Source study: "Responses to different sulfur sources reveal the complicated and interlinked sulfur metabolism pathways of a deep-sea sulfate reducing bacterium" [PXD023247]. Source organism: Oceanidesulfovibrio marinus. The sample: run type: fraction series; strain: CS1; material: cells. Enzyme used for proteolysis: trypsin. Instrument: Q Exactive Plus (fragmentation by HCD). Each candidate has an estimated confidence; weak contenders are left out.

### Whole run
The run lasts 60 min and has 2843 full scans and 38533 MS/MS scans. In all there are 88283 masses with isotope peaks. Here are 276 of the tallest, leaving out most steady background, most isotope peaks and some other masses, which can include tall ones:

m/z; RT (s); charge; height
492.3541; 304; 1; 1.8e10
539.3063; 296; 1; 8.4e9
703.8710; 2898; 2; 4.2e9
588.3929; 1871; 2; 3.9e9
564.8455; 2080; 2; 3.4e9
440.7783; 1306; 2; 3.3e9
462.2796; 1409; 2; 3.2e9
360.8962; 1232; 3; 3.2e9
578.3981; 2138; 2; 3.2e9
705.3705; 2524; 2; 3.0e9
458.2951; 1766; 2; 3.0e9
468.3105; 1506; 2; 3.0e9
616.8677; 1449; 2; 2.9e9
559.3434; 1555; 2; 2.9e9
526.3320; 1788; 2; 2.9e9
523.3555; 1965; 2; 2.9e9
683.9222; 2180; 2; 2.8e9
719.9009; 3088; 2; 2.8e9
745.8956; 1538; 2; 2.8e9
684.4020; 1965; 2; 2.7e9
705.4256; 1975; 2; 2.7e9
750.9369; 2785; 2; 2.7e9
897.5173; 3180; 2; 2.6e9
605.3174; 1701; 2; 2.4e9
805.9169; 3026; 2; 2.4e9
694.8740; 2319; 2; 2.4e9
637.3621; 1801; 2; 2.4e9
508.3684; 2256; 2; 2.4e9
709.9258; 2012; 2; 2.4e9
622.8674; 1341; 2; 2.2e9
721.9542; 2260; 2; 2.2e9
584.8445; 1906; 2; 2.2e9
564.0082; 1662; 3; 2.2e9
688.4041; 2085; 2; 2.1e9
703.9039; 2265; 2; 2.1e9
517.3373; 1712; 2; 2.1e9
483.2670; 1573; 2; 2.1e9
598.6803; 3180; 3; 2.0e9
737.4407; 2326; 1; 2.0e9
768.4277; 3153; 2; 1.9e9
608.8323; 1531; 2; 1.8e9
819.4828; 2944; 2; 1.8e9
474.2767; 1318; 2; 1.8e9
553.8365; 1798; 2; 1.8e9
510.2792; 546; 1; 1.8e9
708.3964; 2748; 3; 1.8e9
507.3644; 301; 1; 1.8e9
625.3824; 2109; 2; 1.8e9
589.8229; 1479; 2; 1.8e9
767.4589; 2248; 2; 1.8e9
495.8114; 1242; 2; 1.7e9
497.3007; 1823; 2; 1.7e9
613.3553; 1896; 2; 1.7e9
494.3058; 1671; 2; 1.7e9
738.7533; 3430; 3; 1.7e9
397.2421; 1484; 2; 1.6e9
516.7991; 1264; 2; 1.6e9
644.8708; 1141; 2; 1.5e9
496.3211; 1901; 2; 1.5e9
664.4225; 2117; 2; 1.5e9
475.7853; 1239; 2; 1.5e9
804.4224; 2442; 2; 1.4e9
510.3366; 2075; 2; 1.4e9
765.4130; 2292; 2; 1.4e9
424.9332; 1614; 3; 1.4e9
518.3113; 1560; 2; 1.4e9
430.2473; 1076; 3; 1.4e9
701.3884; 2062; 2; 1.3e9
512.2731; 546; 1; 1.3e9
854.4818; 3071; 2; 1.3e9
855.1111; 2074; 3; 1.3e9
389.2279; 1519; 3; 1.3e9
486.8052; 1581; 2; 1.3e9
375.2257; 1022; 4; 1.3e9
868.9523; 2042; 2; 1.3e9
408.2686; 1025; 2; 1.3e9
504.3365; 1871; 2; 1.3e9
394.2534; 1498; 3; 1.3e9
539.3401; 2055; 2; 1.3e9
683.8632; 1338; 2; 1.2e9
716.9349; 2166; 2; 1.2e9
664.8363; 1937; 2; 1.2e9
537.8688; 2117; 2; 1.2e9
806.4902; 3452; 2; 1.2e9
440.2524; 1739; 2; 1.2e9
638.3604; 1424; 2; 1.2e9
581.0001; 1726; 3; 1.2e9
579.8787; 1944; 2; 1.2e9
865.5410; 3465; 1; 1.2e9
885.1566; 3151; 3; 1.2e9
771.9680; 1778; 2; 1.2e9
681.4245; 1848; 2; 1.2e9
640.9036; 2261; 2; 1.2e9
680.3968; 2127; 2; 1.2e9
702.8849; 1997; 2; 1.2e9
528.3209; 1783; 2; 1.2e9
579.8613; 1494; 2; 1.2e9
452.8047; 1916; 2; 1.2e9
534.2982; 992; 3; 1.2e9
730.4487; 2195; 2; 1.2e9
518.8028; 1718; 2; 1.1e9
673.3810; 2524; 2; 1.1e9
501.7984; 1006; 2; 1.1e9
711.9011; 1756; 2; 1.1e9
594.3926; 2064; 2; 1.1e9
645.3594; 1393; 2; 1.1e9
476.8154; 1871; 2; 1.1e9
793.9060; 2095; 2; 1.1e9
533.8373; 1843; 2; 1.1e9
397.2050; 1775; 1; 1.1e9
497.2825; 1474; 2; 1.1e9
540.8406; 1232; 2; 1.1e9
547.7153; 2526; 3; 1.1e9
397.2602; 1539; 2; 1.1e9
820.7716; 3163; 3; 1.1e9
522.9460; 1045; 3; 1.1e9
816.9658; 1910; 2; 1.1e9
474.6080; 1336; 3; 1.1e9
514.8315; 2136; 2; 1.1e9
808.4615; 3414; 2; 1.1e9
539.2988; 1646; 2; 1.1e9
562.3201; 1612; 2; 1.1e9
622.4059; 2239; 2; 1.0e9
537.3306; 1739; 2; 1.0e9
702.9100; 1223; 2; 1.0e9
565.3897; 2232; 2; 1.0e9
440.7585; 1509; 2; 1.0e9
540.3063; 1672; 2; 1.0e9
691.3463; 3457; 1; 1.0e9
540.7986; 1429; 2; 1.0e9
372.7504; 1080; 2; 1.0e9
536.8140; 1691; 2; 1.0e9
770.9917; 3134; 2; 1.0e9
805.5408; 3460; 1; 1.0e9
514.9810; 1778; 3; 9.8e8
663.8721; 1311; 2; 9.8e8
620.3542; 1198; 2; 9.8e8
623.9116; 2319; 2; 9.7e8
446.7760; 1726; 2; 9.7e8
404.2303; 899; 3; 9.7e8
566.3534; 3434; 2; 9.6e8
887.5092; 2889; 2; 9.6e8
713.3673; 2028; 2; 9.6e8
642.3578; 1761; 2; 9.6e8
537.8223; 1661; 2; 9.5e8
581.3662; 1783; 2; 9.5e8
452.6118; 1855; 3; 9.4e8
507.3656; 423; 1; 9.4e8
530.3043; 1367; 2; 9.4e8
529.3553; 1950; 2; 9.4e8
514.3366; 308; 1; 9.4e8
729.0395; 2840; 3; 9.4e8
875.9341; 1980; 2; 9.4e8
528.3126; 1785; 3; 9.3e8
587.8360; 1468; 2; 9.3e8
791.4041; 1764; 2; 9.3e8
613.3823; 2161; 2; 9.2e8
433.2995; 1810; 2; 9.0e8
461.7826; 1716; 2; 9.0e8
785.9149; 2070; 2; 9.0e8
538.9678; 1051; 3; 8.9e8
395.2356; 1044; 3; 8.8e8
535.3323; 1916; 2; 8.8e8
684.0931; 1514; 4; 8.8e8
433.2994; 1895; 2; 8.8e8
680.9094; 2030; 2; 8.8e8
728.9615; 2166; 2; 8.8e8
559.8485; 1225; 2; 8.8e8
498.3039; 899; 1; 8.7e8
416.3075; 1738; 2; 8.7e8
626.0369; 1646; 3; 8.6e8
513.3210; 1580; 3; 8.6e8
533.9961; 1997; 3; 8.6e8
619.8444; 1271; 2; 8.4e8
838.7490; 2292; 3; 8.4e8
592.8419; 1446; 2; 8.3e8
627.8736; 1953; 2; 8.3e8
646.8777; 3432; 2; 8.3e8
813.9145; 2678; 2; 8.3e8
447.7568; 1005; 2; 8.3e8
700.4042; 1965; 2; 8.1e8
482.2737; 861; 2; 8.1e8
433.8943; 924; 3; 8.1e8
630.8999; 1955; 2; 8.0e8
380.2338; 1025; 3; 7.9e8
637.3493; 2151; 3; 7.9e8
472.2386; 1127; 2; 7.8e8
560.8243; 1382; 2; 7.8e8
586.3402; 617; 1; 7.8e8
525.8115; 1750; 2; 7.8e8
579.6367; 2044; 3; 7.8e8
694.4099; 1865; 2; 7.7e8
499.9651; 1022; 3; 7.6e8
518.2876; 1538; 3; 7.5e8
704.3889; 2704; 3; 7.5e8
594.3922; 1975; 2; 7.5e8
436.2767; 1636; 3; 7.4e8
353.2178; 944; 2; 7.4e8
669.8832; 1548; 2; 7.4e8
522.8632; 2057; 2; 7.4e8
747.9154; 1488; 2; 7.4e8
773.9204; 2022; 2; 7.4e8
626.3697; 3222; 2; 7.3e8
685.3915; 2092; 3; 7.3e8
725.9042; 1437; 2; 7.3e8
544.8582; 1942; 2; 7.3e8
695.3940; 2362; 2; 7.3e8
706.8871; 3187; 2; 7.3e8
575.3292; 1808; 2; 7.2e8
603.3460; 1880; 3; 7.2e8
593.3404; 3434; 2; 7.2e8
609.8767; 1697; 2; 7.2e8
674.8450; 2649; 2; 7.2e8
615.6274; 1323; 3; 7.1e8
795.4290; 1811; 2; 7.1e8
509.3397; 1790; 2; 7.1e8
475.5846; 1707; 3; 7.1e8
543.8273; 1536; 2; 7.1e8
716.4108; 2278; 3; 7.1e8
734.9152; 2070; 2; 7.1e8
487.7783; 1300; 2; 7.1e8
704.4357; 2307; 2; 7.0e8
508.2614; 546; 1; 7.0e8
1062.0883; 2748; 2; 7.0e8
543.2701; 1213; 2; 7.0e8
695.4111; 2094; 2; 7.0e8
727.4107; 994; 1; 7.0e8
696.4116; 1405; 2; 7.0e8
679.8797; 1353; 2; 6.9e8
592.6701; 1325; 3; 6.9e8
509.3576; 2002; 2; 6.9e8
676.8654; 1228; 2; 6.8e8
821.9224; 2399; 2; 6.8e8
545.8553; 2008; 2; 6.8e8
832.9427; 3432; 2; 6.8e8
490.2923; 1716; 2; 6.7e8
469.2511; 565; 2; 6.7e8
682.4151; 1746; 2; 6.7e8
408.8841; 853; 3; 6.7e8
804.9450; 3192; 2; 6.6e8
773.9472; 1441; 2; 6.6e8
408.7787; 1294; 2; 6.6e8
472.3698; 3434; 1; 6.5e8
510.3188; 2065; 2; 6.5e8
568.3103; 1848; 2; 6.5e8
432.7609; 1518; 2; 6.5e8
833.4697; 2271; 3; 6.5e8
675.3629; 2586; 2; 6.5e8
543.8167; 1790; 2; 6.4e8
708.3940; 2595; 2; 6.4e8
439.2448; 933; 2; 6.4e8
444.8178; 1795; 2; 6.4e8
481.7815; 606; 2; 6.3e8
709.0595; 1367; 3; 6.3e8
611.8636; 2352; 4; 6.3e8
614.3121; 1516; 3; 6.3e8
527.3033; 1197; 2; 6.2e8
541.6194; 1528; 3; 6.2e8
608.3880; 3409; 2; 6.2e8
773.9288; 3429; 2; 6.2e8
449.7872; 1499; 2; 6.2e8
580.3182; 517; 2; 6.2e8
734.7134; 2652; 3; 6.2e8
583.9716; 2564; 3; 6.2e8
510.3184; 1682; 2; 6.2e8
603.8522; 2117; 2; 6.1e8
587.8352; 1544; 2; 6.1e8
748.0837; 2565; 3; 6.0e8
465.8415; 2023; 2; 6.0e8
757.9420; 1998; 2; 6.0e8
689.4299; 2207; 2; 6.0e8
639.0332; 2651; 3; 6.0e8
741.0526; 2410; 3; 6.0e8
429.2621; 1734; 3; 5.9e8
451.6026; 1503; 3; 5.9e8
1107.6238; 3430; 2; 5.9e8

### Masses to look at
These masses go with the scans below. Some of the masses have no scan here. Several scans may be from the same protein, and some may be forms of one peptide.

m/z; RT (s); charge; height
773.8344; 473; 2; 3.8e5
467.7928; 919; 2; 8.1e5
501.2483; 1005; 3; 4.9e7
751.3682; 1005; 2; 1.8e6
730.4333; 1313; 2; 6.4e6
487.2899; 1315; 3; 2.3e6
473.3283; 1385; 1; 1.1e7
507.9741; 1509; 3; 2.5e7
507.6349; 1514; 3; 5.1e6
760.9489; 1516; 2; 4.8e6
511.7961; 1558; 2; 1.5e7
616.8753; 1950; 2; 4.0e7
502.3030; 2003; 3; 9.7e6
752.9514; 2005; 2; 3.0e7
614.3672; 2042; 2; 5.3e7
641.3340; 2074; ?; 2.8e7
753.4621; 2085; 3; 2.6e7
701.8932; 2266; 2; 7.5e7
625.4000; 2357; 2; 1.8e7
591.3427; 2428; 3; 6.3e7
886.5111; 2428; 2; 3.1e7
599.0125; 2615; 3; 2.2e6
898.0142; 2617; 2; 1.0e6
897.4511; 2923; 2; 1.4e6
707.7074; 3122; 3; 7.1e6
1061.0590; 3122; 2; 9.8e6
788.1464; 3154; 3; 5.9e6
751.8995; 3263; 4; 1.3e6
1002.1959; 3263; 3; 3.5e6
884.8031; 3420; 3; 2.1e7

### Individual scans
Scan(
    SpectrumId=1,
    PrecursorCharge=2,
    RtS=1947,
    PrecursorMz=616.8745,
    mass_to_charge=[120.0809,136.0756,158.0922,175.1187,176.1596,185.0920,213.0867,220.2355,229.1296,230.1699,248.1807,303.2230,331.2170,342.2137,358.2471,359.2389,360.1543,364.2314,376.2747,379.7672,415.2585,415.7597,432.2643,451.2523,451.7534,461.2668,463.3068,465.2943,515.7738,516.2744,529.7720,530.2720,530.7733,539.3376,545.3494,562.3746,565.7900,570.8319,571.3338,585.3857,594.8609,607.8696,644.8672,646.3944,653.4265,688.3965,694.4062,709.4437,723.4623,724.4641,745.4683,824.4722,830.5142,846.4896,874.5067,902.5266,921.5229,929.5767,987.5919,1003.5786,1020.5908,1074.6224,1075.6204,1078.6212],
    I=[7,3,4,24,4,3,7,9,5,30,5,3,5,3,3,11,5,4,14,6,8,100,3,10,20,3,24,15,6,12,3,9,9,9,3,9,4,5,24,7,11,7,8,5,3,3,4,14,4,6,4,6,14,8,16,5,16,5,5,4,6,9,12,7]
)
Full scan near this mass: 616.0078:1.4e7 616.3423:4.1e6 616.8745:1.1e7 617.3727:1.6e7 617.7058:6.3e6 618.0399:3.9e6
Peptide matches:
- [+229.1629]-TTLTVELAR: almost certain, 99%
What each peak is: 158.0922 -> y1-NH3, 175.1187 -> y1, 229.1296 -> y2-NH3, 230.1699 -> tag ion, 303.2230 -> a1, 331.2170 -> b1, 342.2137 -> y3-NH3, 359.2389 -> y3, 432.2643 -> b2, 545.3494 -> b3, 607.8696 -> parent-H2O++, 646.3944 -> b4, 688.3965 -> y6, 745.4683 -> b5, 874.5067 -> b6, 902.5266 -> y8, 987.5919 -> b7
Likely co-fragmented peptide: [+229.1629]-K[+229.1629]GADVPDFVSK[+229.1629] [z=3] - 376.2747 -> y1, 463.3068 -> y2, 562.3746 -> y3, 709.4437 -> y4, 824.4722 -> y5, 830.5142 -> b4, 921.5229 -> y6, 929.5767 -> b5, 1020.5908 -> y7

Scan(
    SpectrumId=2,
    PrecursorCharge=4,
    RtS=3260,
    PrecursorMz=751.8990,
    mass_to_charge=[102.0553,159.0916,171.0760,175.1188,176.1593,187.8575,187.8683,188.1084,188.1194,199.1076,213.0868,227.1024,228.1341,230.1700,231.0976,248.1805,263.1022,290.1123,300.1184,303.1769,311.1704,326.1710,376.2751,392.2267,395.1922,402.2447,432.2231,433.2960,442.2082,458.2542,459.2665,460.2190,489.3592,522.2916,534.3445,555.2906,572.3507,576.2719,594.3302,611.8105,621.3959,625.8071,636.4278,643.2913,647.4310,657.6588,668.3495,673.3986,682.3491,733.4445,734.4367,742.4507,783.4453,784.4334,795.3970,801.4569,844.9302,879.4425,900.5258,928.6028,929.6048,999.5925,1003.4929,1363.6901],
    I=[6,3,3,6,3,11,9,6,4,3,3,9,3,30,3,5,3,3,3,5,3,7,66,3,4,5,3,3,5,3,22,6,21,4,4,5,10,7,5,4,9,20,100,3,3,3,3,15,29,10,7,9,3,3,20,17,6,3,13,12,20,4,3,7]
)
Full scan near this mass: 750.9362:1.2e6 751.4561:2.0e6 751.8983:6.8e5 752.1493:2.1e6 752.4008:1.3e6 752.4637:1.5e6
Peptide matches:
- [+229.1629]-FFVDHM[+15.9949]EVIPEVSTEVVQTLGVQR: almost certain, 99%
What each peak is: 102.0553 -> immonium E, 175.1188 -> y1, 230.1700 -> tag ion, 303.1769 -> y2, 326.1710 -> int. PEV, 392.2267 -> y7-H2O++, 402.2447 -> y3, 459.2665 -> y4, 572.3507 -> y5, 576.2719 -> b7++, 625.8071 -> b8++, 643.2913 -> int. PEVSTE, 673.3986 -> y6, 682.3491 -> b9++, 783.4453 -> y7-H2O, 784.4334 -> y7-NH3, 795.3970 -> b11++, 801.4569 -> y7, 844.9302 -> b12++, 879.4425 -> b13-H2O++, 900.5258 -> y8, 999.5925 -> y9, 1003.4929 -> b15++, 1363.6901 -> b9

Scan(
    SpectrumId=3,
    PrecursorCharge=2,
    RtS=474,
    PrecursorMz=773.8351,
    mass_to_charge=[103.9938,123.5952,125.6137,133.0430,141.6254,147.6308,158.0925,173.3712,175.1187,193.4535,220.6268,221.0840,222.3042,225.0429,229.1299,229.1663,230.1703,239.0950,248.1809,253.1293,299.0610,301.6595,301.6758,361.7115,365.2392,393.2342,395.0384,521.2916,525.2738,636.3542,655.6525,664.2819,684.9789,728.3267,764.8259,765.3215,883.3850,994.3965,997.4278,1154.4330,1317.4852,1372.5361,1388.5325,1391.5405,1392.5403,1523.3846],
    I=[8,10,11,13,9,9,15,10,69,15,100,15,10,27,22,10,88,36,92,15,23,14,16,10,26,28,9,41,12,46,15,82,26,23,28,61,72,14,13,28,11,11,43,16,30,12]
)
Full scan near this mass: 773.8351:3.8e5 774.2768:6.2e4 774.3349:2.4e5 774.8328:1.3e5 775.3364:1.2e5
Peptide matches:
- [+229.1629]-YC[+57.0215]QSDNSGC[+57.0215]AR: more likely than not, 70%
What each peak is: 133.0430 -> immonium C(cam), 158.0925 -> y1-NH3, 175.1187 -> y1, 229.1299 -> y2-NH3, 230.1703 -> tag ion, 365.2392 -> a1, 393.2342 -> b1, 525.2738 -> a2, 664.2819 -> y6, 764.8259 -> parent-H2O++, 765.3215 -> parent-NH3++, 883.3850 -> b5, 994.3965 -> y9, 997.4278 -> b6, 1154.4330 -> y10, 1372.5361 -> b10

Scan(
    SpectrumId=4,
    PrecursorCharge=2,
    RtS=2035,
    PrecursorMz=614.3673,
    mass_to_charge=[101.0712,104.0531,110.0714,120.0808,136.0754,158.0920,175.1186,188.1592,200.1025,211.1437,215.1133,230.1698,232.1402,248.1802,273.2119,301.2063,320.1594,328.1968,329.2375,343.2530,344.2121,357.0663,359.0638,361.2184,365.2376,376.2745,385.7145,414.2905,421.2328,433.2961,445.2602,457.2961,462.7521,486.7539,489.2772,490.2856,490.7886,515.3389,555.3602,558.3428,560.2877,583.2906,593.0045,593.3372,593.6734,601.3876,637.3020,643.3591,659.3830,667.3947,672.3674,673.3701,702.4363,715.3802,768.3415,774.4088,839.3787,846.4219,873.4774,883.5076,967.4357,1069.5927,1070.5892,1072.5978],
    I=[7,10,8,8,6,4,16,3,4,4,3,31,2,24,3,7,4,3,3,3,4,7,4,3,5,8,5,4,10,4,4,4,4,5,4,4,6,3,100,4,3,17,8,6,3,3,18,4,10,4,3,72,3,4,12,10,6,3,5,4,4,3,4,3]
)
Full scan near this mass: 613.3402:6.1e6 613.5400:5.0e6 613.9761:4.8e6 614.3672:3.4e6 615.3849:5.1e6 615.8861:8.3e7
Peptide matches:
- [+229.1629]-AGSIDPLIGR: almost certain, 99%
What each peak is: 158.0920 -> y1-NH3, 175.1186 -> y1, 211.1437 -> int. PL, 215.1133 -> y2-NH3, 230.1698 -> tag ion, 232.1402 -> y2, 273.2119 -> a1, 301.2063 -> b1, 328.1968 -> y3-NH3, 445.2602 -> b3, 555.3602 -> y5, 558.3428 -> b4, 673.3701 -> b5, 883.5076 -> b7
Likely co-fragmented peptide: [+229.1629]-YEDMAQVDGLQSVR [z=3] - 361.2184 -> y3, 489.2772 -> y4, 637.3020 -> b3, 659.3830 -> y6, 768.3415 -> b4, 774.4088 -> y7, 839.3787 -> b5, 873.4774 -> y8, 967.4357 -> b6

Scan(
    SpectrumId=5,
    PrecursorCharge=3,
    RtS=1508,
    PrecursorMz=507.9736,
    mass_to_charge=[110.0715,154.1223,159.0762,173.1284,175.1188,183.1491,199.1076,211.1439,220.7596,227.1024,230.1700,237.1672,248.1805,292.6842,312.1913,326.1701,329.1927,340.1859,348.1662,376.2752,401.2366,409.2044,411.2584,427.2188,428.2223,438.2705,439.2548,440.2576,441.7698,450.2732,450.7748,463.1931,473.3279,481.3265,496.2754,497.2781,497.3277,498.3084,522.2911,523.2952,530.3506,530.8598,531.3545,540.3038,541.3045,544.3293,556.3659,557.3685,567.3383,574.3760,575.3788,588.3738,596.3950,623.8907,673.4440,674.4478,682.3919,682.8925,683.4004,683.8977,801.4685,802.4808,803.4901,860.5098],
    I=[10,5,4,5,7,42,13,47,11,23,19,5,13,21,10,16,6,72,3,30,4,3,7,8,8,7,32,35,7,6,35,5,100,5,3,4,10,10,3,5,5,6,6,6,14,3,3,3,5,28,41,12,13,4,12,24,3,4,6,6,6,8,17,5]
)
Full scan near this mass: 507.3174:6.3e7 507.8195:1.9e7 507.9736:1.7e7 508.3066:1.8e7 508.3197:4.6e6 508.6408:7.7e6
Peptide matches:
- [+229.1629]-GPLVVNEVRPGR: highly likely, 90%
What each peak is: 175.1188 -> y1, 230.1700 -> tag ion, 292.6842 -> y5++, 329.1927 -> y3, 497.3277 -> b3, 567.3383 -> y5-NH3, 596.3950 -> b4

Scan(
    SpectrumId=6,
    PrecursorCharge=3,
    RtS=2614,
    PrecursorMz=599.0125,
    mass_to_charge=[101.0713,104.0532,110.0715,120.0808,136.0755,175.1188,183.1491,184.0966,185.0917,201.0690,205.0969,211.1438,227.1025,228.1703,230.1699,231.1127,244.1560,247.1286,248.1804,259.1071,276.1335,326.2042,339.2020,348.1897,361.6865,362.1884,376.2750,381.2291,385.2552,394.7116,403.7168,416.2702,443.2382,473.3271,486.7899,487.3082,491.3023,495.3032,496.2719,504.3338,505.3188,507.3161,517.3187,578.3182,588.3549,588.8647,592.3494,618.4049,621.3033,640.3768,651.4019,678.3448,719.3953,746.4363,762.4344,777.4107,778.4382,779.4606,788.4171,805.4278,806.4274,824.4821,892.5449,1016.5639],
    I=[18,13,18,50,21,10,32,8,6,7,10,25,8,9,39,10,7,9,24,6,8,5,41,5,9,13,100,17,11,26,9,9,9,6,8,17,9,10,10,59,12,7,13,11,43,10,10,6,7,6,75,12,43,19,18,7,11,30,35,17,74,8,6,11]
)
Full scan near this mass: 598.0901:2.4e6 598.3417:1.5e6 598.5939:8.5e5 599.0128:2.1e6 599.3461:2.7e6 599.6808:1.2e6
Peptide matches:
- [+229.1629]-SVTAMSPLQFQK[+229.1629]: almost certain, 99%
What each peak is: 101.0713 -> immonium Q, 104.0532 -> immonium M, 120.0808 -> immonium F, 183.1491 -> int. PL-CO, 185.0917 -> int. SP, 211.1438 -> int. PL, 230.1699 -> tag ion, 244.1560 -> y2-NH3++, 276.1335 -> int. QF, 326.2042 -> y3++, 339.2020 -> int. PLQ, 376.2750 -> y1, 416.2702 -> b2, 486.7899 -> y6-NH3++, 487.3082 -> y2-NH3, 495.3032 -> y6++, 504.3338 -> y2, 517.3187 -> b3, 588.3549 -> b4, 651.4019 -> y3, 719.3953 -> b5, 762.4344 -> y4-NH3, 779.4606 -> y4, 788.4171 -> b6-H2O, 806.4274 -> b6, 892.5449 -> y5, 1016.5639 -> b8

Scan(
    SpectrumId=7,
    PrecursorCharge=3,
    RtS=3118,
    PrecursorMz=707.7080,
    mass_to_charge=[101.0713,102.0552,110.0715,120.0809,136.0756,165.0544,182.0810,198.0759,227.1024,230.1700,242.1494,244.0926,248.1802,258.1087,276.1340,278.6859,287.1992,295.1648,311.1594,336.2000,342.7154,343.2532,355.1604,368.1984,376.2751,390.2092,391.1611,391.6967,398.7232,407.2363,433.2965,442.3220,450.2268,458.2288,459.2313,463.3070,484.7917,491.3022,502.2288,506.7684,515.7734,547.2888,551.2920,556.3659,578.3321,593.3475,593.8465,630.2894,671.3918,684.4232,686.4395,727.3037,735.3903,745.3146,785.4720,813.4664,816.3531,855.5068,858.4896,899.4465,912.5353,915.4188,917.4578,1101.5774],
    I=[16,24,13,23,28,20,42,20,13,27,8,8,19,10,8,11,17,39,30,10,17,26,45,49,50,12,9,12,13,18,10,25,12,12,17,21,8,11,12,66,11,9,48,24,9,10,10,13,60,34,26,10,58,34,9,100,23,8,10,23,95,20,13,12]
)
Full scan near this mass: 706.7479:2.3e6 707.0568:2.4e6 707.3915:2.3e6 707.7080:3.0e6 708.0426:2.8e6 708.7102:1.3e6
Peptide matches:
- [+229.1629]-IVNQEVPEQFQDAVIY: almost certain, 99%
What each peak is: 101.0713 -> immonium Q, 102.0552 -> immonium E, 120.0809 -> immonium F, 136.0756 -> immonium Y, 182.0810 -> y1, 230.1700 -> tag ion, 295.1648 -> y2, 343.2532 -> b1, 355.1604 -> int. PEQ, 391.1611 -> int. FQD, 442.3220 -> b2, 502.2288 -> int. PEQF, 556.3659 -> b3, 630.2894 -> int. PEQFQ, 684.4232 -> b4, 745.3146 -> int. PEQFQD, 785.4720 -> a5, 813.4664 -> b5, 912.5353 -> b6

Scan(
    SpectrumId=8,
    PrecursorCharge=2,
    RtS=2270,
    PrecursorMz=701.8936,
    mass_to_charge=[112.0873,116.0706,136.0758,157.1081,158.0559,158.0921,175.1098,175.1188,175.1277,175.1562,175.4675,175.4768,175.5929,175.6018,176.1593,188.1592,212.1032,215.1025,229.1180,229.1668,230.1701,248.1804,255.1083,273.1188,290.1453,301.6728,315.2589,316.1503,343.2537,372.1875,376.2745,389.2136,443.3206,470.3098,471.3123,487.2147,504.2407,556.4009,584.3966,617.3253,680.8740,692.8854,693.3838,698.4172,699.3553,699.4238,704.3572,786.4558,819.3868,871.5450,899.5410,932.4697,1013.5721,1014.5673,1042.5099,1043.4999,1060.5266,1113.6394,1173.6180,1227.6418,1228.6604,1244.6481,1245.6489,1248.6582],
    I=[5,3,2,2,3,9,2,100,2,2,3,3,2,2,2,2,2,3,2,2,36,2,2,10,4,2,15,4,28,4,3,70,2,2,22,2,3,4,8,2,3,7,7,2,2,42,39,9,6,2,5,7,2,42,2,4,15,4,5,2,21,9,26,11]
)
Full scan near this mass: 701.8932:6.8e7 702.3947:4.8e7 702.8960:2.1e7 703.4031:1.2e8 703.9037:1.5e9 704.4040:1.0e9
Peptide matches:
- [+229.1629]-LQIDSLDVDR: almost certain, 99%
What each peak is: 112.0873 -> immonium R-NH3, 157.1081 -> y1-H2O, 158.0921 -> y1-NH3, 175.1188 -> y1, 215.1025 -> int. DV, 229.1180 -> int. ID, 230.1701 -> tag ion, 273.1188 -> y2-NH3, 290.1453 -> y2, 315.2589 -> a1, 316.1503 -> int. IDS, 343.2537 -> b1, 372.1875 -> y3-NH3, 389.2136 -> y3, 443.3206 -> a2, 471.3123 -> b2, 487.2147 -> y4-NH3, 504.2407 -> y4, 556.4009 -> a3, 584.3966 -> b3, 617.3253 -> y5, 692.8854 -> parent-H2O++, 693.3838 -> parent-NH3++, 699.4238 -> b4, 704.3572 -> y6, 786.4558 -> b5, 819.3868 -> y7, 871.5450 -> a6, 899.5410 -> b6, 932.4697 -> y8, 1014.5673 -> b7, 1042.5099 -> y9-H2O, 1043.4999 -> y9-NH3, 1060.5266 -> y9, 1113.6394 -> b8, 1228.6604 -> b9

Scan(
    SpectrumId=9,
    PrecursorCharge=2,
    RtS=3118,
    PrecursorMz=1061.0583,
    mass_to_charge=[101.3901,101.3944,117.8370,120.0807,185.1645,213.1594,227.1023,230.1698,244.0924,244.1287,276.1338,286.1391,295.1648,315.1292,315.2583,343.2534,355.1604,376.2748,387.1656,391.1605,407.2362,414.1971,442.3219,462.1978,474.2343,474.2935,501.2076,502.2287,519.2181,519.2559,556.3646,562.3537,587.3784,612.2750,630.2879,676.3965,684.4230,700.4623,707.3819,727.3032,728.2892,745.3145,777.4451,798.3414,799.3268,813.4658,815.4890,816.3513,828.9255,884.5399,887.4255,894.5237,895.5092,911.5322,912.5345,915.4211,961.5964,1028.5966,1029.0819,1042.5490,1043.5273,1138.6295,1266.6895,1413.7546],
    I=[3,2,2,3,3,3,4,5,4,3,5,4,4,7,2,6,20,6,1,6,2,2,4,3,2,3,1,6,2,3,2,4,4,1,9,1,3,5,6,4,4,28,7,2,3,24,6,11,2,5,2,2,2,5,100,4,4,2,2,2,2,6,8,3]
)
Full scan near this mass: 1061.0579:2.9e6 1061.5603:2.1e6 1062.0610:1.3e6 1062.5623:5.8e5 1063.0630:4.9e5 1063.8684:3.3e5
Same neutral mass as scan 7, at another charge and at about the same time. Shared peaks include that scan's b1, b2, b3, b4, b5, b6 and y2.
Peptide matches:
- [+229.1629]-IVNQEVPEQFQDAVIY: almost certain, 99%
What each peak is: 120.0807 -> immonium F, 185.1645 -> int. VI-CO, 213.1594 -> int. VI, 227.1023 -> int. PE, 230.1698 -> tag ion, 244.0924 -> int. QD, 276.1338 -> int. QF, 286.1391 -> int. DAV, 295.1648 -> y2, 315.1292 -> int. QDA, 315.2583 -> a1, 343.2534 -> b1, 355.1604 -> int. PEQ, 391.1605 -> int. FQD, 414.1971 -> int. QDAV, 442.3219 -> b2, 462.1978 -> int. FQDA, 502.2287 -> int. PEQF, 519.2181 -> int. QFQD, 556.3646 -> b3, 630.2879 -> int. PEQFQ, 684.4230 -> b4, 745.3145 -> int. PEQFQD, 813.4658 -> b5, 884.5399 -> a6, 894.5237 -> b6-H2O, 895.5092 -> b6-NH3, 912.5345 -> b6, 1138.6295 -> b8, 1266.6895 -> b9, 1413.7546 -> b10

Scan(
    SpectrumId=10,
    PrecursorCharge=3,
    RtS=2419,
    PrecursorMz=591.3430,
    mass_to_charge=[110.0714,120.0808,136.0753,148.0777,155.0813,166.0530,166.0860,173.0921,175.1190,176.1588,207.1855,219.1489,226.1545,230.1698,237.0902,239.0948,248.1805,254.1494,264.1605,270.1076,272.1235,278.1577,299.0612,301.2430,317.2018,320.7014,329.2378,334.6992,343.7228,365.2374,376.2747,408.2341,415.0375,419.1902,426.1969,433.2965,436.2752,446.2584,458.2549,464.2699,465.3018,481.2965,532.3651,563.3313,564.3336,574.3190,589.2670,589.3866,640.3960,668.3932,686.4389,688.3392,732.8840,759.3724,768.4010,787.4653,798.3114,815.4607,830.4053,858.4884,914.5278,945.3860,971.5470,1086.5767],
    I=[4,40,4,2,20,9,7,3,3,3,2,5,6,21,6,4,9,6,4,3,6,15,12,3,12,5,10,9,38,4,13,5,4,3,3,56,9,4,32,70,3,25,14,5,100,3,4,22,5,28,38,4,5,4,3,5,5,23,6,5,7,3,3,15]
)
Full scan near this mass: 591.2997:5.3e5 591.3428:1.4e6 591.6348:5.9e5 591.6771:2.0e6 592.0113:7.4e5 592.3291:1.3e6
Peptide matches:
- [+229.1629]-NNPLFVGDPGVGK[+229.1629]: almost certain, 99%
What each peak is: 120.0808 -> immonium F, 155.0813 -> int. PG, 230.1698 -> tag ion, 254.1494 -> int. PGV, 270.1076 -> int. GDP, 272.1235 -> int. VGD, 343.7228 -> y5++, 376.2747 -> y1, 419.1902 -> int. FVGD, 433.2965 -> y2, 458.2549 -> b2, 532.3651 -> y3, 589.3866 -> y4, 640.3960 -> a4, 668.3932 -> b4, 686.4389 -> y5, 787.4653 -> a5, 815.4607 -> b5, 858.4884 -> y7, 914.5278 -> b6, 971.5470 -> b7, 1086.5767 -> b8

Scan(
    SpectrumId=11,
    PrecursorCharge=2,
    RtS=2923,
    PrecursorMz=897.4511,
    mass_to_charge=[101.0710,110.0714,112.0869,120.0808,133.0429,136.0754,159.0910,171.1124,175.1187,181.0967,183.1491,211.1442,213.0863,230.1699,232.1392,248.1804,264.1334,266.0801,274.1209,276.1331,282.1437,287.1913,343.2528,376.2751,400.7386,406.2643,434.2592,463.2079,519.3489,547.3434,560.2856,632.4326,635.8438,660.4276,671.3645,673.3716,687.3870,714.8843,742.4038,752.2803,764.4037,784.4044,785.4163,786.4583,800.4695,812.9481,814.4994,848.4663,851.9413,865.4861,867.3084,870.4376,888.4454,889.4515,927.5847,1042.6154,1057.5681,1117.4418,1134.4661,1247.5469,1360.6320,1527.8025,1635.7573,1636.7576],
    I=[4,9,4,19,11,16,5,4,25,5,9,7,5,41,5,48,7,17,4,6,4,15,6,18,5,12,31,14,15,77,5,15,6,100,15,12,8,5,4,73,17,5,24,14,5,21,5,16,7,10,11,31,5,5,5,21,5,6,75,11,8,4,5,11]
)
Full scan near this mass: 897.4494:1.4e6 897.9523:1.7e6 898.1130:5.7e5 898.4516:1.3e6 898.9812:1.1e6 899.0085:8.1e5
Peptide matches:
- [+229.1629]-GFLLPGLN[+0.9840]C[+57.0215]EAC[+57.0215]GR: almost certain, 99%
What each peak is: 112.0869 -> immonium R-NH3, 120.0808 -> immonium F, 133.0429 -> immonium C(cam), 171.1124 -> int. GL, 175.1187 -> y1, 183.1491 -> int. LP-CO, 211.1442 -> int. LP, 230.1699 -> tag ion, 232.1392 -> y2, 287.1913 -> b1, 406.2643 -> a2, 434.2592 -> b2, 463.2079 -> y4, 519.3489 -> a3, 547.3434 -> b3, 632.4326 -> a4, 660.4276 -> b4, 752.2803 -> y6, 814.4994 -> b6, 867.3084 -> y7, 888.4454 -> parent-H2O++, 927.5847 -> b7, 1042.6154 -> b8, 1117.4418 -> y10-NH3, 1134.4661 -> y10, 1247.5469 -> y11, 1360.6320 -> y12

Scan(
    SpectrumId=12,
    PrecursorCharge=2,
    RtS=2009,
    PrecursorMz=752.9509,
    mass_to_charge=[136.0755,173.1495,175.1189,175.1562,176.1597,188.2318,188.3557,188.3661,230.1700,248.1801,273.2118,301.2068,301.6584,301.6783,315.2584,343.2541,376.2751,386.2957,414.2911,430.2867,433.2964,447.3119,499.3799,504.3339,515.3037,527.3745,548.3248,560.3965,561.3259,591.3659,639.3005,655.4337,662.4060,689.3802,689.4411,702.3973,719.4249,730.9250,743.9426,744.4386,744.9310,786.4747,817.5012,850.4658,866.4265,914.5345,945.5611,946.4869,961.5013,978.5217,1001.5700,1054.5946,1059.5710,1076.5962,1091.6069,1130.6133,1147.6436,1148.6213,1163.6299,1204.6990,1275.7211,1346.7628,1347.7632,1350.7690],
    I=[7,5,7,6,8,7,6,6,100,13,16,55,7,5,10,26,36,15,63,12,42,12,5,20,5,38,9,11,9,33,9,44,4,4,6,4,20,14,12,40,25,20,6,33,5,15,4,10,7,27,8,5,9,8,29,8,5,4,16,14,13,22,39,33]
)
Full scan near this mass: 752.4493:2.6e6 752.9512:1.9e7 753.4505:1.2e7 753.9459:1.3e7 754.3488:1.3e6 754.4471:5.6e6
Peptide matches:
- [+229.1629]-AILQMQSAGK[+229.1629]: almost certain, 99%
What each peak is: 230.1700 -> tag ion, 273.2118 -> a1, 301.2068 -> b1, 376.2751 -> y1, 386.2957 -> a2, 414.2911 -> b2, 433.2964 -> y2, 499.3799 -> a3, 504.3339 -> y3, 527.3745 -> b3, 591.3659 -> y4, 655.4337 -> b4, 702.3973 -> y5-NH3, 719.4249 -> y5, 743.9426 -> parent-H2O++, 744.4386 -> parent-NH3++, 786.4747 -> b5, 850.4658 -> y6, 914.5345 -> b6, 961.5013 -> y7-NH3, 978.5217 -> y7, 1001.5700 -> b7, 1054.5946 -> b8-H2O, 1091.6069 -> y8, 1204.6990 -> y9

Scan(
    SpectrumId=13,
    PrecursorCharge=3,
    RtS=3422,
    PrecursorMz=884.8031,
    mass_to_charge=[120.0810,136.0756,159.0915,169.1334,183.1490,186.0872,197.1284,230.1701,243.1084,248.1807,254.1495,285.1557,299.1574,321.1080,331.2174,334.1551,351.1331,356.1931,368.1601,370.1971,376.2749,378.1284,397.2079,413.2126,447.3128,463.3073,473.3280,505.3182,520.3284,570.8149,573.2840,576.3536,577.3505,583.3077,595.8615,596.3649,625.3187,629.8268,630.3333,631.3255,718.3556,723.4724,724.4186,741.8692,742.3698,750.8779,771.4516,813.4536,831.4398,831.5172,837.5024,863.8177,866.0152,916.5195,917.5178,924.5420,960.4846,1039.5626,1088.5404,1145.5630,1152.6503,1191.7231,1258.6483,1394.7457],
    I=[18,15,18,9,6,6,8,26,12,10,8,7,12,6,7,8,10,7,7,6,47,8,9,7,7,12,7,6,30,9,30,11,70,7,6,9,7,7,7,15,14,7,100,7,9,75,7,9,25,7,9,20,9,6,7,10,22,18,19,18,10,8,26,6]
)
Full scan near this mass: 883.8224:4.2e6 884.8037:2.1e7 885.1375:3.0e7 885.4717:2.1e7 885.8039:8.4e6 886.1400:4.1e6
Peptide matches:
- [+229.1629]-SEGQSIEQGIGNALDSIFGGSK[+229.1629]: almost certain, 99%
What each peak is: 120.0810 -> immonium F, 186.0872 -> int. GQ, 230.1701 -> tag ion, 243.1084 -> int. GNA, 285.1557 -> int. IGN, 356.1931 -> int. QGIG, 376.2749 -> y1, 463.3073 -> y2, 520.3284 -> y3, 577.3505 -> y4, 631.3255 -> b4, 718.3556 -> b5, 724.4186 -> y5, 831.4398 -> b6, 837.5024 -> y6, 924.5420 -> y7, 960.4846 -> b7, 1039.5626 -> y8, 1088.5404 -> b8, 1145.5630 -> b9, 1152.6503 -> y9, 1258.6483 -> b10, 1394.7457 -> y12

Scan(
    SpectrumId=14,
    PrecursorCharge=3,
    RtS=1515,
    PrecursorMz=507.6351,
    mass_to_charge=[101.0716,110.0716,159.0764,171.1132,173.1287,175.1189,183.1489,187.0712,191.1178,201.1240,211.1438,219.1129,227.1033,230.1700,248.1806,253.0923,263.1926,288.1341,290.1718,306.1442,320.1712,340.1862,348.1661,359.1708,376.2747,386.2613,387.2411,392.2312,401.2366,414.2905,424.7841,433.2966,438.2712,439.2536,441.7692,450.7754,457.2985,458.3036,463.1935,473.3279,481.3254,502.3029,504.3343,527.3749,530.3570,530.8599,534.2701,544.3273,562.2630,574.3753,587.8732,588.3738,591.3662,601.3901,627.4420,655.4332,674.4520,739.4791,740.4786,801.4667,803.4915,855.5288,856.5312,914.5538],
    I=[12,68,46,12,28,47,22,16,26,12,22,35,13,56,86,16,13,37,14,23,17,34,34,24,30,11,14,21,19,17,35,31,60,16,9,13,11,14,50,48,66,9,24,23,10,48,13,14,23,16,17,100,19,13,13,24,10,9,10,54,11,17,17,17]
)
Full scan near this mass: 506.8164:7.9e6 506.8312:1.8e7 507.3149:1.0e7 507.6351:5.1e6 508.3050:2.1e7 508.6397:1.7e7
Compared with scan 12, this peptide measures about 16.00 Da heavier. The peaks in common include that scan's b2, b3, b4, y1, y2, y3 and y4.
Peptide matches:
- [+229.1629]-AILQM[+15.9949]QSAGK[+229.1629]: highly likely, 90%
What each peak is: 101.0716 -> immonium Q, 230.1700 -> tag ion, 376.2747 -> y1, 414.2905 -> b2, 433.2966 -> y2, 504.3343 -> y3, 527.3749 -> b3, 591.3662 -> y4, 627.4420 -> a4, 655.4332 -> b4

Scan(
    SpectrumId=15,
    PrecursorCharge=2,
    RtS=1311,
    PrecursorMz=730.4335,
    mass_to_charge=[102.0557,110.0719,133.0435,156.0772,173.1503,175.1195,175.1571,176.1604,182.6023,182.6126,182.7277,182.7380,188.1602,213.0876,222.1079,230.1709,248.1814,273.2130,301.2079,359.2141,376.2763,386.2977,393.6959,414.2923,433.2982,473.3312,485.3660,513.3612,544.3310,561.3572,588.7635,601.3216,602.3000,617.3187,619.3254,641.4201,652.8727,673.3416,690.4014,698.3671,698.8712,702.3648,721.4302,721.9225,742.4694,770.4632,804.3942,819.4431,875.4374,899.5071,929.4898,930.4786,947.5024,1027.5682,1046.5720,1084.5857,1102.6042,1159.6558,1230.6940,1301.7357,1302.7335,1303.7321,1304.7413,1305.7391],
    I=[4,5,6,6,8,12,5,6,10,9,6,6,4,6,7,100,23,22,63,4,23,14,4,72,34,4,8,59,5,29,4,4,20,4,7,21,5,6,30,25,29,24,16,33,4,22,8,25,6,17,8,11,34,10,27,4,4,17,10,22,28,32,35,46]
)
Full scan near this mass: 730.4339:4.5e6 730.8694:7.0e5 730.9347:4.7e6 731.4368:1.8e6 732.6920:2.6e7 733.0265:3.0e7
Peptide matches:
- [+229.1629]-ALVQEEQGK[+229.1629]: almost certain, 99%
What each peak is: 102.0557 -> immonium E, 230.1709 -> tag ion, 273.2130 -> a1, 301.2079 -> b1, 376.2763 -> y1, 386.2977 -> a2, 414.2923 -> b2, 433.2982 -> y2, 485.3660 -> a3, 513.3612 -> b3, 544.3310 -> y3-NH3, 561.3572 -> y3, 641.4201 -> b4, 690.4014 -> y4, 721.4302 -> parent-H2O++, 721.9225 -> parent-NH3++, 742.4694 -> a5, 770.4632 -> b5, 819.4431 -> y5, 899.5071 -> b6, 929.4898 -> y6-H2O, 930.4786 -> y6-NH3, 947.5024 -> y6, 1027.5682 -> b7, 1046.5720 -> y7, 1084.5857 -> b8, 1159.6558 -> y8

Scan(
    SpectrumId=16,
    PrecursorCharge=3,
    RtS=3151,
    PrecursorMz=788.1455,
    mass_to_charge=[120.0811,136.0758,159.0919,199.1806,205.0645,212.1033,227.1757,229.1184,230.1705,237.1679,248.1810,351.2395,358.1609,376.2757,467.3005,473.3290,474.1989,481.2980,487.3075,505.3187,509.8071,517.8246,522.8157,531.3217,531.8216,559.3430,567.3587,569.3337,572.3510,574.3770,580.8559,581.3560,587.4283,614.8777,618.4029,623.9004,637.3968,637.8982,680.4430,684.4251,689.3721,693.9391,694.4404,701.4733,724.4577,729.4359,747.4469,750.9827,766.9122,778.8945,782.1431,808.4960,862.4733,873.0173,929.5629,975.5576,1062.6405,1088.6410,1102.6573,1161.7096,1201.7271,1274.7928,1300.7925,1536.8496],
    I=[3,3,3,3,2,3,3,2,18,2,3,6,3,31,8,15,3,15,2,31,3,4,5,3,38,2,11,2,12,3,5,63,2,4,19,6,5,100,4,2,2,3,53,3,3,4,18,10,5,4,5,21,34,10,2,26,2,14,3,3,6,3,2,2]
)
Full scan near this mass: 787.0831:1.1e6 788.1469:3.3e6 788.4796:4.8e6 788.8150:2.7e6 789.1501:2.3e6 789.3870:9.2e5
Peptide matches:
- [+229.1629]-K[+229.1629]NPYTVLLLDEIEK[+229.1629]: almost certain, 99%
What each peak is: 136.0758 -> immonium Y, 199.1806 -> int. LL-CO, 212.1033 -> int. NP, 227.1757 -> int. LL, 229.1184 -> int. LD, 230.1705 -> tag ion, 351.2395 -> b2++, 358.1609 -> int. LDE, 376.2757 -> y1, 481.2980 -> b4++, 487.3075 -> y2-H2O, 505.3187 -> y2, 522.8157 -> b5-H2O++, 531.8216 -> b5++, 572.3510 -> b6-H2O++, 581.3560 -> b6++, 587.4283 -> b1, 618.4029 -> y3, 637.8982 -> b7++, 694.4404 -> b8++, 701.4733 -> b2, 729.4359 -> y4-H2O, 747.4469 -> y4, 750.9827 -> b9++, 782.1431 -> parent-H2O+++, 808.4960 -> b10++, 862.4733 -> y5, 873.0173 -> b11++, 929.5629 -> b12++, 975.5576 -> y6, 1062.6405 -> b5, 1088.6410 -> y7, 1161.7096 -> b6, 1201.7271 -> y8, 1274.7928 -> b7, 1300.7925 -> y9

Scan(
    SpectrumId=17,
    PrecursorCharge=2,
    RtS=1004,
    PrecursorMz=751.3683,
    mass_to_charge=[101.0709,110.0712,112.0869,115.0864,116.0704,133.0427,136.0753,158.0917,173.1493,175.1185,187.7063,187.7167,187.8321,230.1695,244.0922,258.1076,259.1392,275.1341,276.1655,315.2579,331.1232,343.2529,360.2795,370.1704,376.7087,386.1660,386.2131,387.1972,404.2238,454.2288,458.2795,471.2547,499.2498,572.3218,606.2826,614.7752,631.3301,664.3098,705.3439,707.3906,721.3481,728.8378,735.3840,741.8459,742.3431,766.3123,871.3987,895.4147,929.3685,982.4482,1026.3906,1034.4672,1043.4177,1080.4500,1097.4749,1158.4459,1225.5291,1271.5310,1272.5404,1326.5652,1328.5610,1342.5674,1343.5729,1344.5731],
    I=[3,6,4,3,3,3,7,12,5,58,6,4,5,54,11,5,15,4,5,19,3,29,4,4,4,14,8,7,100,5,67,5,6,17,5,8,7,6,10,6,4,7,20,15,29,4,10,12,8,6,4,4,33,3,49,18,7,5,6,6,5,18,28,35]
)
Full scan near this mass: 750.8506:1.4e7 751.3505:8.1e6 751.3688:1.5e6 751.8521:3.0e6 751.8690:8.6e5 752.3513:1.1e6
Peptide matches:
- [+229.1629]-GYYEEYHGVR: highly likely, 90%
What each peak is: 110.0712 -> immonium H, 112.0869 -> immonium R-NH3, 136.0753 -> immonium Y, 158.0917 -> y1-NH3, 175.1185 -> y1, 230.1695 -> tag ion, 614.7752 -> b8++, 631.3301 -> y5, 664.3098 -> b9++, 871.3987 -> b5, 1034.4672 -> b6
Likely co-fragmented peptide: [+229.1629]-LDNYC[+57.0215]SDQTR [z=2] - 276.1655 -> y2, 404.2238 -> y3, 458.2795 -> b2, 572.3218 -> b3, 606.2826 -> y5, 735.3840 -> b4, 766.3123 -> y6, 895.4147 -> b5, 982.4482 -> b6, 1043.4177 -> y8, 1097.4749 -> b7, 1158.4459 -> y9, 1225.5291 -> b8

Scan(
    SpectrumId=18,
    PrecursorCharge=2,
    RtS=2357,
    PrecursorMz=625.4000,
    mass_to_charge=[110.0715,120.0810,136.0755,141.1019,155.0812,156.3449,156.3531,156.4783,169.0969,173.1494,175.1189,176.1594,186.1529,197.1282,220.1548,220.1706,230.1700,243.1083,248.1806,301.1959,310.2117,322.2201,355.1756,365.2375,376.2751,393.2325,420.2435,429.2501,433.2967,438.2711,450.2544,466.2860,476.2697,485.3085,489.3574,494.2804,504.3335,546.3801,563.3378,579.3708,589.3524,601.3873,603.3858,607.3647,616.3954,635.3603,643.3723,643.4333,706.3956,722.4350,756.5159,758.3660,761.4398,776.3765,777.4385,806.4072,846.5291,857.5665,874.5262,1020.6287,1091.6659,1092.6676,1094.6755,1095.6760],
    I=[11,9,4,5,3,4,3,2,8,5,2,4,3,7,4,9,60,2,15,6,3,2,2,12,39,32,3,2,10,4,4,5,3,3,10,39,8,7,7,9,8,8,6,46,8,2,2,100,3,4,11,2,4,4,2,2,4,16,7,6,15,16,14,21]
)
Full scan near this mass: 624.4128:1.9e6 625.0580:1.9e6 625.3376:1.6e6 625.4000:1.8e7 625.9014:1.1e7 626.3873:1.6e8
Peptide matches:
- [+229.1629]-YTLPGIK[+229.1629]: almost certain, 99%
What each peak is: 136.0755 -> immonium Y, 155.0812 -> int. PG, 230.1700 -> tag ion, 322.2201 -> y4++, 365.2375 -> a1, 376.2751 -> y1, 393.2325 -> b1, 466.2860 -> a2, 476.2697 -> b2-H2O, 489.3574 -> y2, 494.2804 -> b2, 546.3801 -> y3, 579.3708 -> a3, 589.3524 -> b3-H2O, 607.3647 -> b3, 616.3954 -> parent-H2O++, 643.4333 -> y4, 756.5159 -> y5, 761.4398 -> b5, 846.5291 -> a6, 857.5665 -> y6, 874.5262 -> b6

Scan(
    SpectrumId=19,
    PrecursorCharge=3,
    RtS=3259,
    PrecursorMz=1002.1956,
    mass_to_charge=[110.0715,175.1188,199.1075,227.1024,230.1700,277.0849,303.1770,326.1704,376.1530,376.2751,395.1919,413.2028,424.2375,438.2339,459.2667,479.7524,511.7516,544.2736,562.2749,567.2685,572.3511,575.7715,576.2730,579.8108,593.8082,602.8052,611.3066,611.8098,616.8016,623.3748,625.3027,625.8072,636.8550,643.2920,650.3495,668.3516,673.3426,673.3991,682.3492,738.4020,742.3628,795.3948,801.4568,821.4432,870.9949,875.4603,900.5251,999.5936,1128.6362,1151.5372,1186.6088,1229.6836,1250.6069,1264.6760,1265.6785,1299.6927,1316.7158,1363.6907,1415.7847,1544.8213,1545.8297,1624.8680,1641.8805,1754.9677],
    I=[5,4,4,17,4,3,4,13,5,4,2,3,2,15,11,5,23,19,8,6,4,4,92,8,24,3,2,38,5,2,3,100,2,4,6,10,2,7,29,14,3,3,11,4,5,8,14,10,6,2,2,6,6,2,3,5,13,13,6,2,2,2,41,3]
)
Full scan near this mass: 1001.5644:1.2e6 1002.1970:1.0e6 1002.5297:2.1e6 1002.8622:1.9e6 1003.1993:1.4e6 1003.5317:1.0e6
Same neutral mass as scan 2, in a different charge state and at about the same time. The peaks in common include scan 2's y1, y2, y4, y5, y6, y7, y8 and y9.
Peptide matches:
- [+229.1629]-FFVDHM[+15.9949]EVIPEVSTEVVQTLGVQR: almost certain, 99%
What each peak is: 110.0715 -> immonium H, 175.1188 -> y1, 199.1075 -> int. PE-CO, 227.1024 -> int. PE, 230.1700 -> tag ion, 277.0849 -> int. M[+15.9949]E, 303.1770 -> y2, 326.1704 -> int. PEV, 376.1530 -> int. M[+15.9949]EV, 413.2028 -> int. PEVS, 438.2339 -> b5++, 459.2667 -> y4, 511.7516 -> b6++, 567.2685 -> b7-H2O++, 572.3511 -> y5, 576.2730 -> b7++, 616.8016 -> b8-H2O++, 623.3748 -> b3, 625.8072 -> b8++, 643.2920 -> int. PEVSTE, 650.3495 -> y12-NH3++, 673.3426 -> b9-H2O++, 673.3991 -> y6, 682.3492 -> b9++, 738.4020 -> b4, 795.3948 -> b11++, 801.4568 -> y7, 821.4432 -> y15++, 875.4603 -> b5, 900.5251 -> y8, 999.5936 -> y9, 1128.6362 -> y10, 1151.5372 -> b7, 1186.6088 -> b8-CH4SO, 1229.6836 -> y11, 1250.6069 -> b8, 1299.6927 -> y12-NH3, 1316.7158 -> y12, 1363.6907 -> b9, 1415.7847 -> y13, 1544.8213 -> y14, 1545.8297 -> y14 iso1, 1641.8805 -> y15, 1754.9677 -> y16

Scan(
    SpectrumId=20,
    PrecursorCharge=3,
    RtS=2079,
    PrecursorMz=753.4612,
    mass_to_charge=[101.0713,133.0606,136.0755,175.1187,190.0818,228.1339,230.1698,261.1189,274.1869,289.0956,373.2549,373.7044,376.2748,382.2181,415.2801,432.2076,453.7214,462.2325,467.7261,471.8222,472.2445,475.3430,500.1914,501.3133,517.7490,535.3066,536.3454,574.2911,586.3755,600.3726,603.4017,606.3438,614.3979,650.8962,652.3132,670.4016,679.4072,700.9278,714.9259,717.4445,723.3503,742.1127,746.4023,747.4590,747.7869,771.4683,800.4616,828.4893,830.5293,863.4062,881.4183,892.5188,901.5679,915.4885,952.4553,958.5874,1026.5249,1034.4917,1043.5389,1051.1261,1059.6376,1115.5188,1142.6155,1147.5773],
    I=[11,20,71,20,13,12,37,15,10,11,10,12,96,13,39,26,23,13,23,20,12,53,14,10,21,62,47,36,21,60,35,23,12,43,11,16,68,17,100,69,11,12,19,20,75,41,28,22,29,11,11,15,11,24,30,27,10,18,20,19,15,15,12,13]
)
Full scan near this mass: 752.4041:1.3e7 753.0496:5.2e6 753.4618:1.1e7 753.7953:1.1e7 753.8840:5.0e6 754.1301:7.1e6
Peptide matches:
- [+229.1629]-K[+229.1629]LEIEQTGALNQVK[+229.1629]: almost certain, 99%
What each peak is: 101.0713 -> immonium Q, 228.1339 -> int. LN, 230.1698 -> tag ion, 376.2748 -> y1, 415.2801 -> b3++, 471.8222 -> b4++, 475.3430 -> y2, 536.3454 -> b5++, 586.3755 -> y3-NH3, 600.3726 -> b6++, 603.4017 -> y3, 650.8962 -> b7++, 670.4016 -> b8-H2O++, 679.4072 -> b8++, 714.9259 -> b9++, 717.4445 -> y4, 747.4590 -> parent-H2O+++, 747.7869 -> parent-NH3+++, 771.4683 -> b10++, 828.4893 -> b11++, 830.5293 -> y5, 892.5188 -> b12++, 901.5679 -> y6, 958.5874 -> y7, 1059.6376 -> y8
Likely co-fragmented peptide: [+229.1629]-GYDSAGTAYVQDGELQVVR [z=3] - 175.1187 -> y1, 274.1869 -> y2, 373.2549 -> y3, 501.3133 -> y4, 614.3979 -> y5, 652.3132 -> b4, 723.3503 -> b5, 800.4616 -> y7, 881.4183 -> b7, 915.4885 -> y8, 952.4553 -> b8, 1115.5188 -> b9, 1142.6155 -> y10

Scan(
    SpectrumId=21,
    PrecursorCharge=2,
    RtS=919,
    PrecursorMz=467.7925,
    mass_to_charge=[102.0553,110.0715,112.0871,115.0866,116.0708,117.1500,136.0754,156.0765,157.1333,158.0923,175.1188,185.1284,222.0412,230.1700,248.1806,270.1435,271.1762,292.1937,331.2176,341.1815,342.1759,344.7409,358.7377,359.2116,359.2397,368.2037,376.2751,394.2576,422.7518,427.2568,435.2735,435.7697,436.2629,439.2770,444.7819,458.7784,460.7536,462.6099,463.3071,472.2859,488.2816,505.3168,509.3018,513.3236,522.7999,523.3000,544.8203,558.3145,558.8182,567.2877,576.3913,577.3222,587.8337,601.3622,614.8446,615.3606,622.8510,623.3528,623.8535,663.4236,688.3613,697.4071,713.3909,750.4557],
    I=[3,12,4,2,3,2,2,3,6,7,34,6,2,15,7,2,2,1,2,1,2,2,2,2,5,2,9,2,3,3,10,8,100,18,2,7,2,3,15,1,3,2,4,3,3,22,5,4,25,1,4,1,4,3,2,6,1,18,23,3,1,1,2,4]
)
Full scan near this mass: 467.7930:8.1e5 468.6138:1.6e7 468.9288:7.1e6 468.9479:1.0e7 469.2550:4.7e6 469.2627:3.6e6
Peptide matches:
- LASSLSK[+229.1629]: more likely than not, 80%
What each peak is: 157.1333 -> a2, 185.1284 -> b2, 230.1700 -> tag ion, 341.1815 -> b4-H2O, 376.2751 -> y1, 463.3071 -> y2, 576.3913 -> y3, 663.4236 -> y4, 750.4557 -> y5

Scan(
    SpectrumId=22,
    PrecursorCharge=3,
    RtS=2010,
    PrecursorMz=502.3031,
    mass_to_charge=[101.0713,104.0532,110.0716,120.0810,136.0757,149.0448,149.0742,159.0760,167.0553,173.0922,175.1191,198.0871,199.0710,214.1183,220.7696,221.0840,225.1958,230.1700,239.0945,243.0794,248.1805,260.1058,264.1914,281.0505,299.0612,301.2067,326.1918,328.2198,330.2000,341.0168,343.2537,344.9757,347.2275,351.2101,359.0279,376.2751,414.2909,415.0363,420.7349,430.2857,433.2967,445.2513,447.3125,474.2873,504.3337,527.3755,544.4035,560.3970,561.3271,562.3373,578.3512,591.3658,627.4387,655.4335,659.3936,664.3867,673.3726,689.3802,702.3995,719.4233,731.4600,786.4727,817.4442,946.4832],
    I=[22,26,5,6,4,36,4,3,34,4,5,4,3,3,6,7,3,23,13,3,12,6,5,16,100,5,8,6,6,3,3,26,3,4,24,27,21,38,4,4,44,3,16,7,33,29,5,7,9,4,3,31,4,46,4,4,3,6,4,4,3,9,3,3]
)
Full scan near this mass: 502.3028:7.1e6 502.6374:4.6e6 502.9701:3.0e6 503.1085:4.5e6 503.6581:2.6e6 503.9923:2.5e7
The same neutral mass as scan 12, at another charge and at about the same time. Shared peaks include that scan's b3, b4, b5, y1, y2, y3, y4 and y5.
Peptide matches:
- [+229.1629]-AILQMQSAGK[+229.1629]: almost certain, 99%
What each peak is: 101.0713 -> immonium Q, 104.0532 -> immonium M, 230.1700 -> tag ion, 301.2067 -> b1, 351.2101 -> y5-H2O++, 376.2751 -> y1, 414.2909 -> b2, 433.2967 -> y2, 504.3337 -> y3, 527.3755 -> b3, 591.3658 -> y4, 627.4387 -> a4, 655.4335 -> b4, 702.3995 -> y5-NH3, 719.4233 -> y5, 786.4727 -> b5

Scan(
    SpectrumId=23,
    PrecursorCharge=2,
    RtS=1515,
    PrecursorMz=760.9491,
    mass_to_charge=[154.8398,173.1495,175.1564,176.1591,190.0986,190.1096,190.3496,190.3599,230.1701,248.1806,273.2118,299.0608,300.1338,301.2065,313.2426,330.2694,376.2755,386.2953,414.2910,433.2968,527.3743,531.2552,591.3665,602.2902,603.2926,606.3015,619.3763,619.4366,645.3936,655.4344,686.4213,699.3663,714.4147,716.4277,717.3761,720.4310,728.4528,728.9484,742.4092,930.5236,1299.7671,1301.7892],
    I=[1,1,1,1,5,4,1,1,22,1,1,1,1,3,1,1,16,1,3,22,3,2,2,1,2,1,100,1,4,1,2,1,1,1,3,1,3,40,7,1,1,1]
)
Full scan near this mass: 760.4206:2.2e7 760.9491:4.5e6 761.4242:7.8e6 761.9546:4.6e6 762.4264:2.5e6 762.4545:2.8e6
Same neutral mass as scan 14, in a different charge state and at about the same time. The peaks in common include that scan's b2, b3, b4, y1, y2 and y4.
Peptide matches:
- [+229.1629]-AILQM[+15.9949]QSAGK[+229.1629]: almost certain, 99%
What each peak is: 230.1701 -> tag ion, 273.2118 -> a1, 301.2065 -> b1, 376.2755 -> y1, 386.2953 -> a2, 414.2910 -> b2, 433.2968 -> y2, 527.3743 -> b3, 591.3665 -> y4, 655.4344 -> b4, 728.9484 -> parent-CH4SO++, 930.5236 -> b6

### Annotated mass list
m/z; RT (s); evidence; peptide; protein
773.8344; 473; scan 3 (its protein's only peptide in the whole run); [+229.1629]-YC[+57.0215]QSDNSGC[+57.0215]AR (uncertain); Uncharacterized protein (A0A6P1ZB18), if the peptide is right (rests on one peptide)
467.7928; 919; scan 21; LASSLSK[+229.1629] (uncertain); AsmA family protein (A0ABX6NL10), if the peptide is right
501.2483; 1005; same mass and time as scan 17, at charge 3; [+229.1629]-GYYEEYHGVR; clpA
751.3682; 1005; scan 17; [+229.1629]-GYYEEYHGVR; clpA
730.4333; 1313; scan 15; [+229.1629]-ALVQEEQGK[+229.1629]; clpA
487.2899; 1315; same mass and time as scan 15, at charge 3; [+229.1629]-ALVQEEQGK[+229.1629]; clpA
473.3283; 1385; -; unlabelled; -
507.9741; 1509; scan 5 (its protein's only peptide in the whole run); [+229.1629]-GPLVVNEVRPGR; Repeat domain-containing protein (A0ABX6NIZ4) (rests on one peptide)
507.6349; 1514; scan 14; [+229.1629]-AILQM[+15.9949]QSAGK[+229.1629]; clpA
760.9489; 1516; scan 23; [+229.1629]-AILQM[+15.9949]QSAGK[+229.1629]; clpA
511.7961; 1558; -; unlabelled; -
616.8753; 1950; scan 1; [+229.1629]-TTLTVELAR; Molybdopterin-guanine dinucleotide biosynthesis protein MobB (A0A6P1ZEX9)
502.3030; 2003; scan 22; [+229.1629]-AILQMQSAGK[+229.1629]; clpA
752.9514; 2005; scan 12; [+229.1629]-AILQMQSAGK[+229.1629]; clpA
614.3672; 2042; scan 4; [+229.1629]-AGSIDPLIGR; clpA
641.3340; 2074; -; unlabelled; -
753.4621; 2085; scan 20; [+229.1629]-K[+229.1629]LEIEQTGALNQVK[+229.1629]; AsmA family protein (A0ABX6NL10)
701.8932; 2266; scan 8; [+229.1629]-LQIDSLDVDR; AsmA family protein (A0ABX6NL10)
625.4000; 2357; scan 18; [+229.1629]-YTLPGIK[+229.1629]; clpA
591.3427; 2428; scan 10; [+229.1629]-NNPLFVGDPGVGK[+229.1629]; clpA
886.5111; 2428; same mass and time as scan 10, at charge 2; [+229.1629]-NNPLFVGDPGVGK[+229.1629]; clpA
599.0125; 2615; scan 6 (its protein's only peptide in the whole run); [+229.1629]-SVTAMSPLQFQK[+229.1629]; AraC family transcriptional regulator (A0A6P1ZET1) (rests on one peptide)
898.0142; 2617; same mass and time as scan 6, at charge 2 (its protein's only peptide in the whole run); [+229.1629]-SVTAMSPLQFQK[+229.1629]; AraC family transcriptional regulator (A0A6P1ZET1) (rests on one peptide)
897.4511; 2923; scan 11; [+229.1629]-GFLLPGLN[+0.9840]C[+57.0215]EAC[+57.0215]GR; Molybdopterin-guanine dinucleotide biosynthesis protein MobB (A0A6P1ZEX9)
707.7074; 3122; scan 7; [+229.1629]-IVNQEVPEQFQDAVIY; clpA
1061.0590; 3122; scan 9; [+229.1629]-IVNQEVPEQFQDAVIY; clpA
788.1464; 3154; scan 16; [+229.1629]-K[+229.1629]NPYTVLLLDEIEK[+229.1629]; clpA
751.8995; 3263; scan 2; [+229.1629]-FFVDHM[+15.9949]EVIPEVSTEVVQTLGVQR; clpA
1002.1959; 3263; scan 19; [+229.1629]-FFVDHM[+15.9949]EVIPEVSTEVVQTLGVQR; clpA
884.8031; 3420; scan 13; [+229.1629]-SEGQSIEQGIGNALDSIFGGSK[+229.1629]; AsmA family protein (A0ABX6NL10)

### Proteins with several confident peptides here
- Scans 1 and 11: 2 peptides of Molybdopterin-guanine dinucleotide biosynthesis protein MobB (DQK91_14545, A0A6P1ZEX9). These scans cover residues 15-23 and 149-162 of its 232 residues.
- Scans 2, 4, 7, 9, 10, 12, 14, 15, 16, 17, 18, 19, 22 and 23: 9 peptides of ATP-dependent Clp protease ATP-binding subunit ClpA (clpA, A0A6P1ZJ79). These scans cover residues 33-41, 61-84, 89-98, 183-192, 209-221, 232-247, 364-380 and 554-567 of its 778 residues.
- Scans 8, 13 and 20: 3 peptides of AsmA family protein (E8L03_19130, A0ABX6NL10). These scans cover residues 391-400, 562-575 and 722-743 of its 744 residues. Scan 21 may belong here too.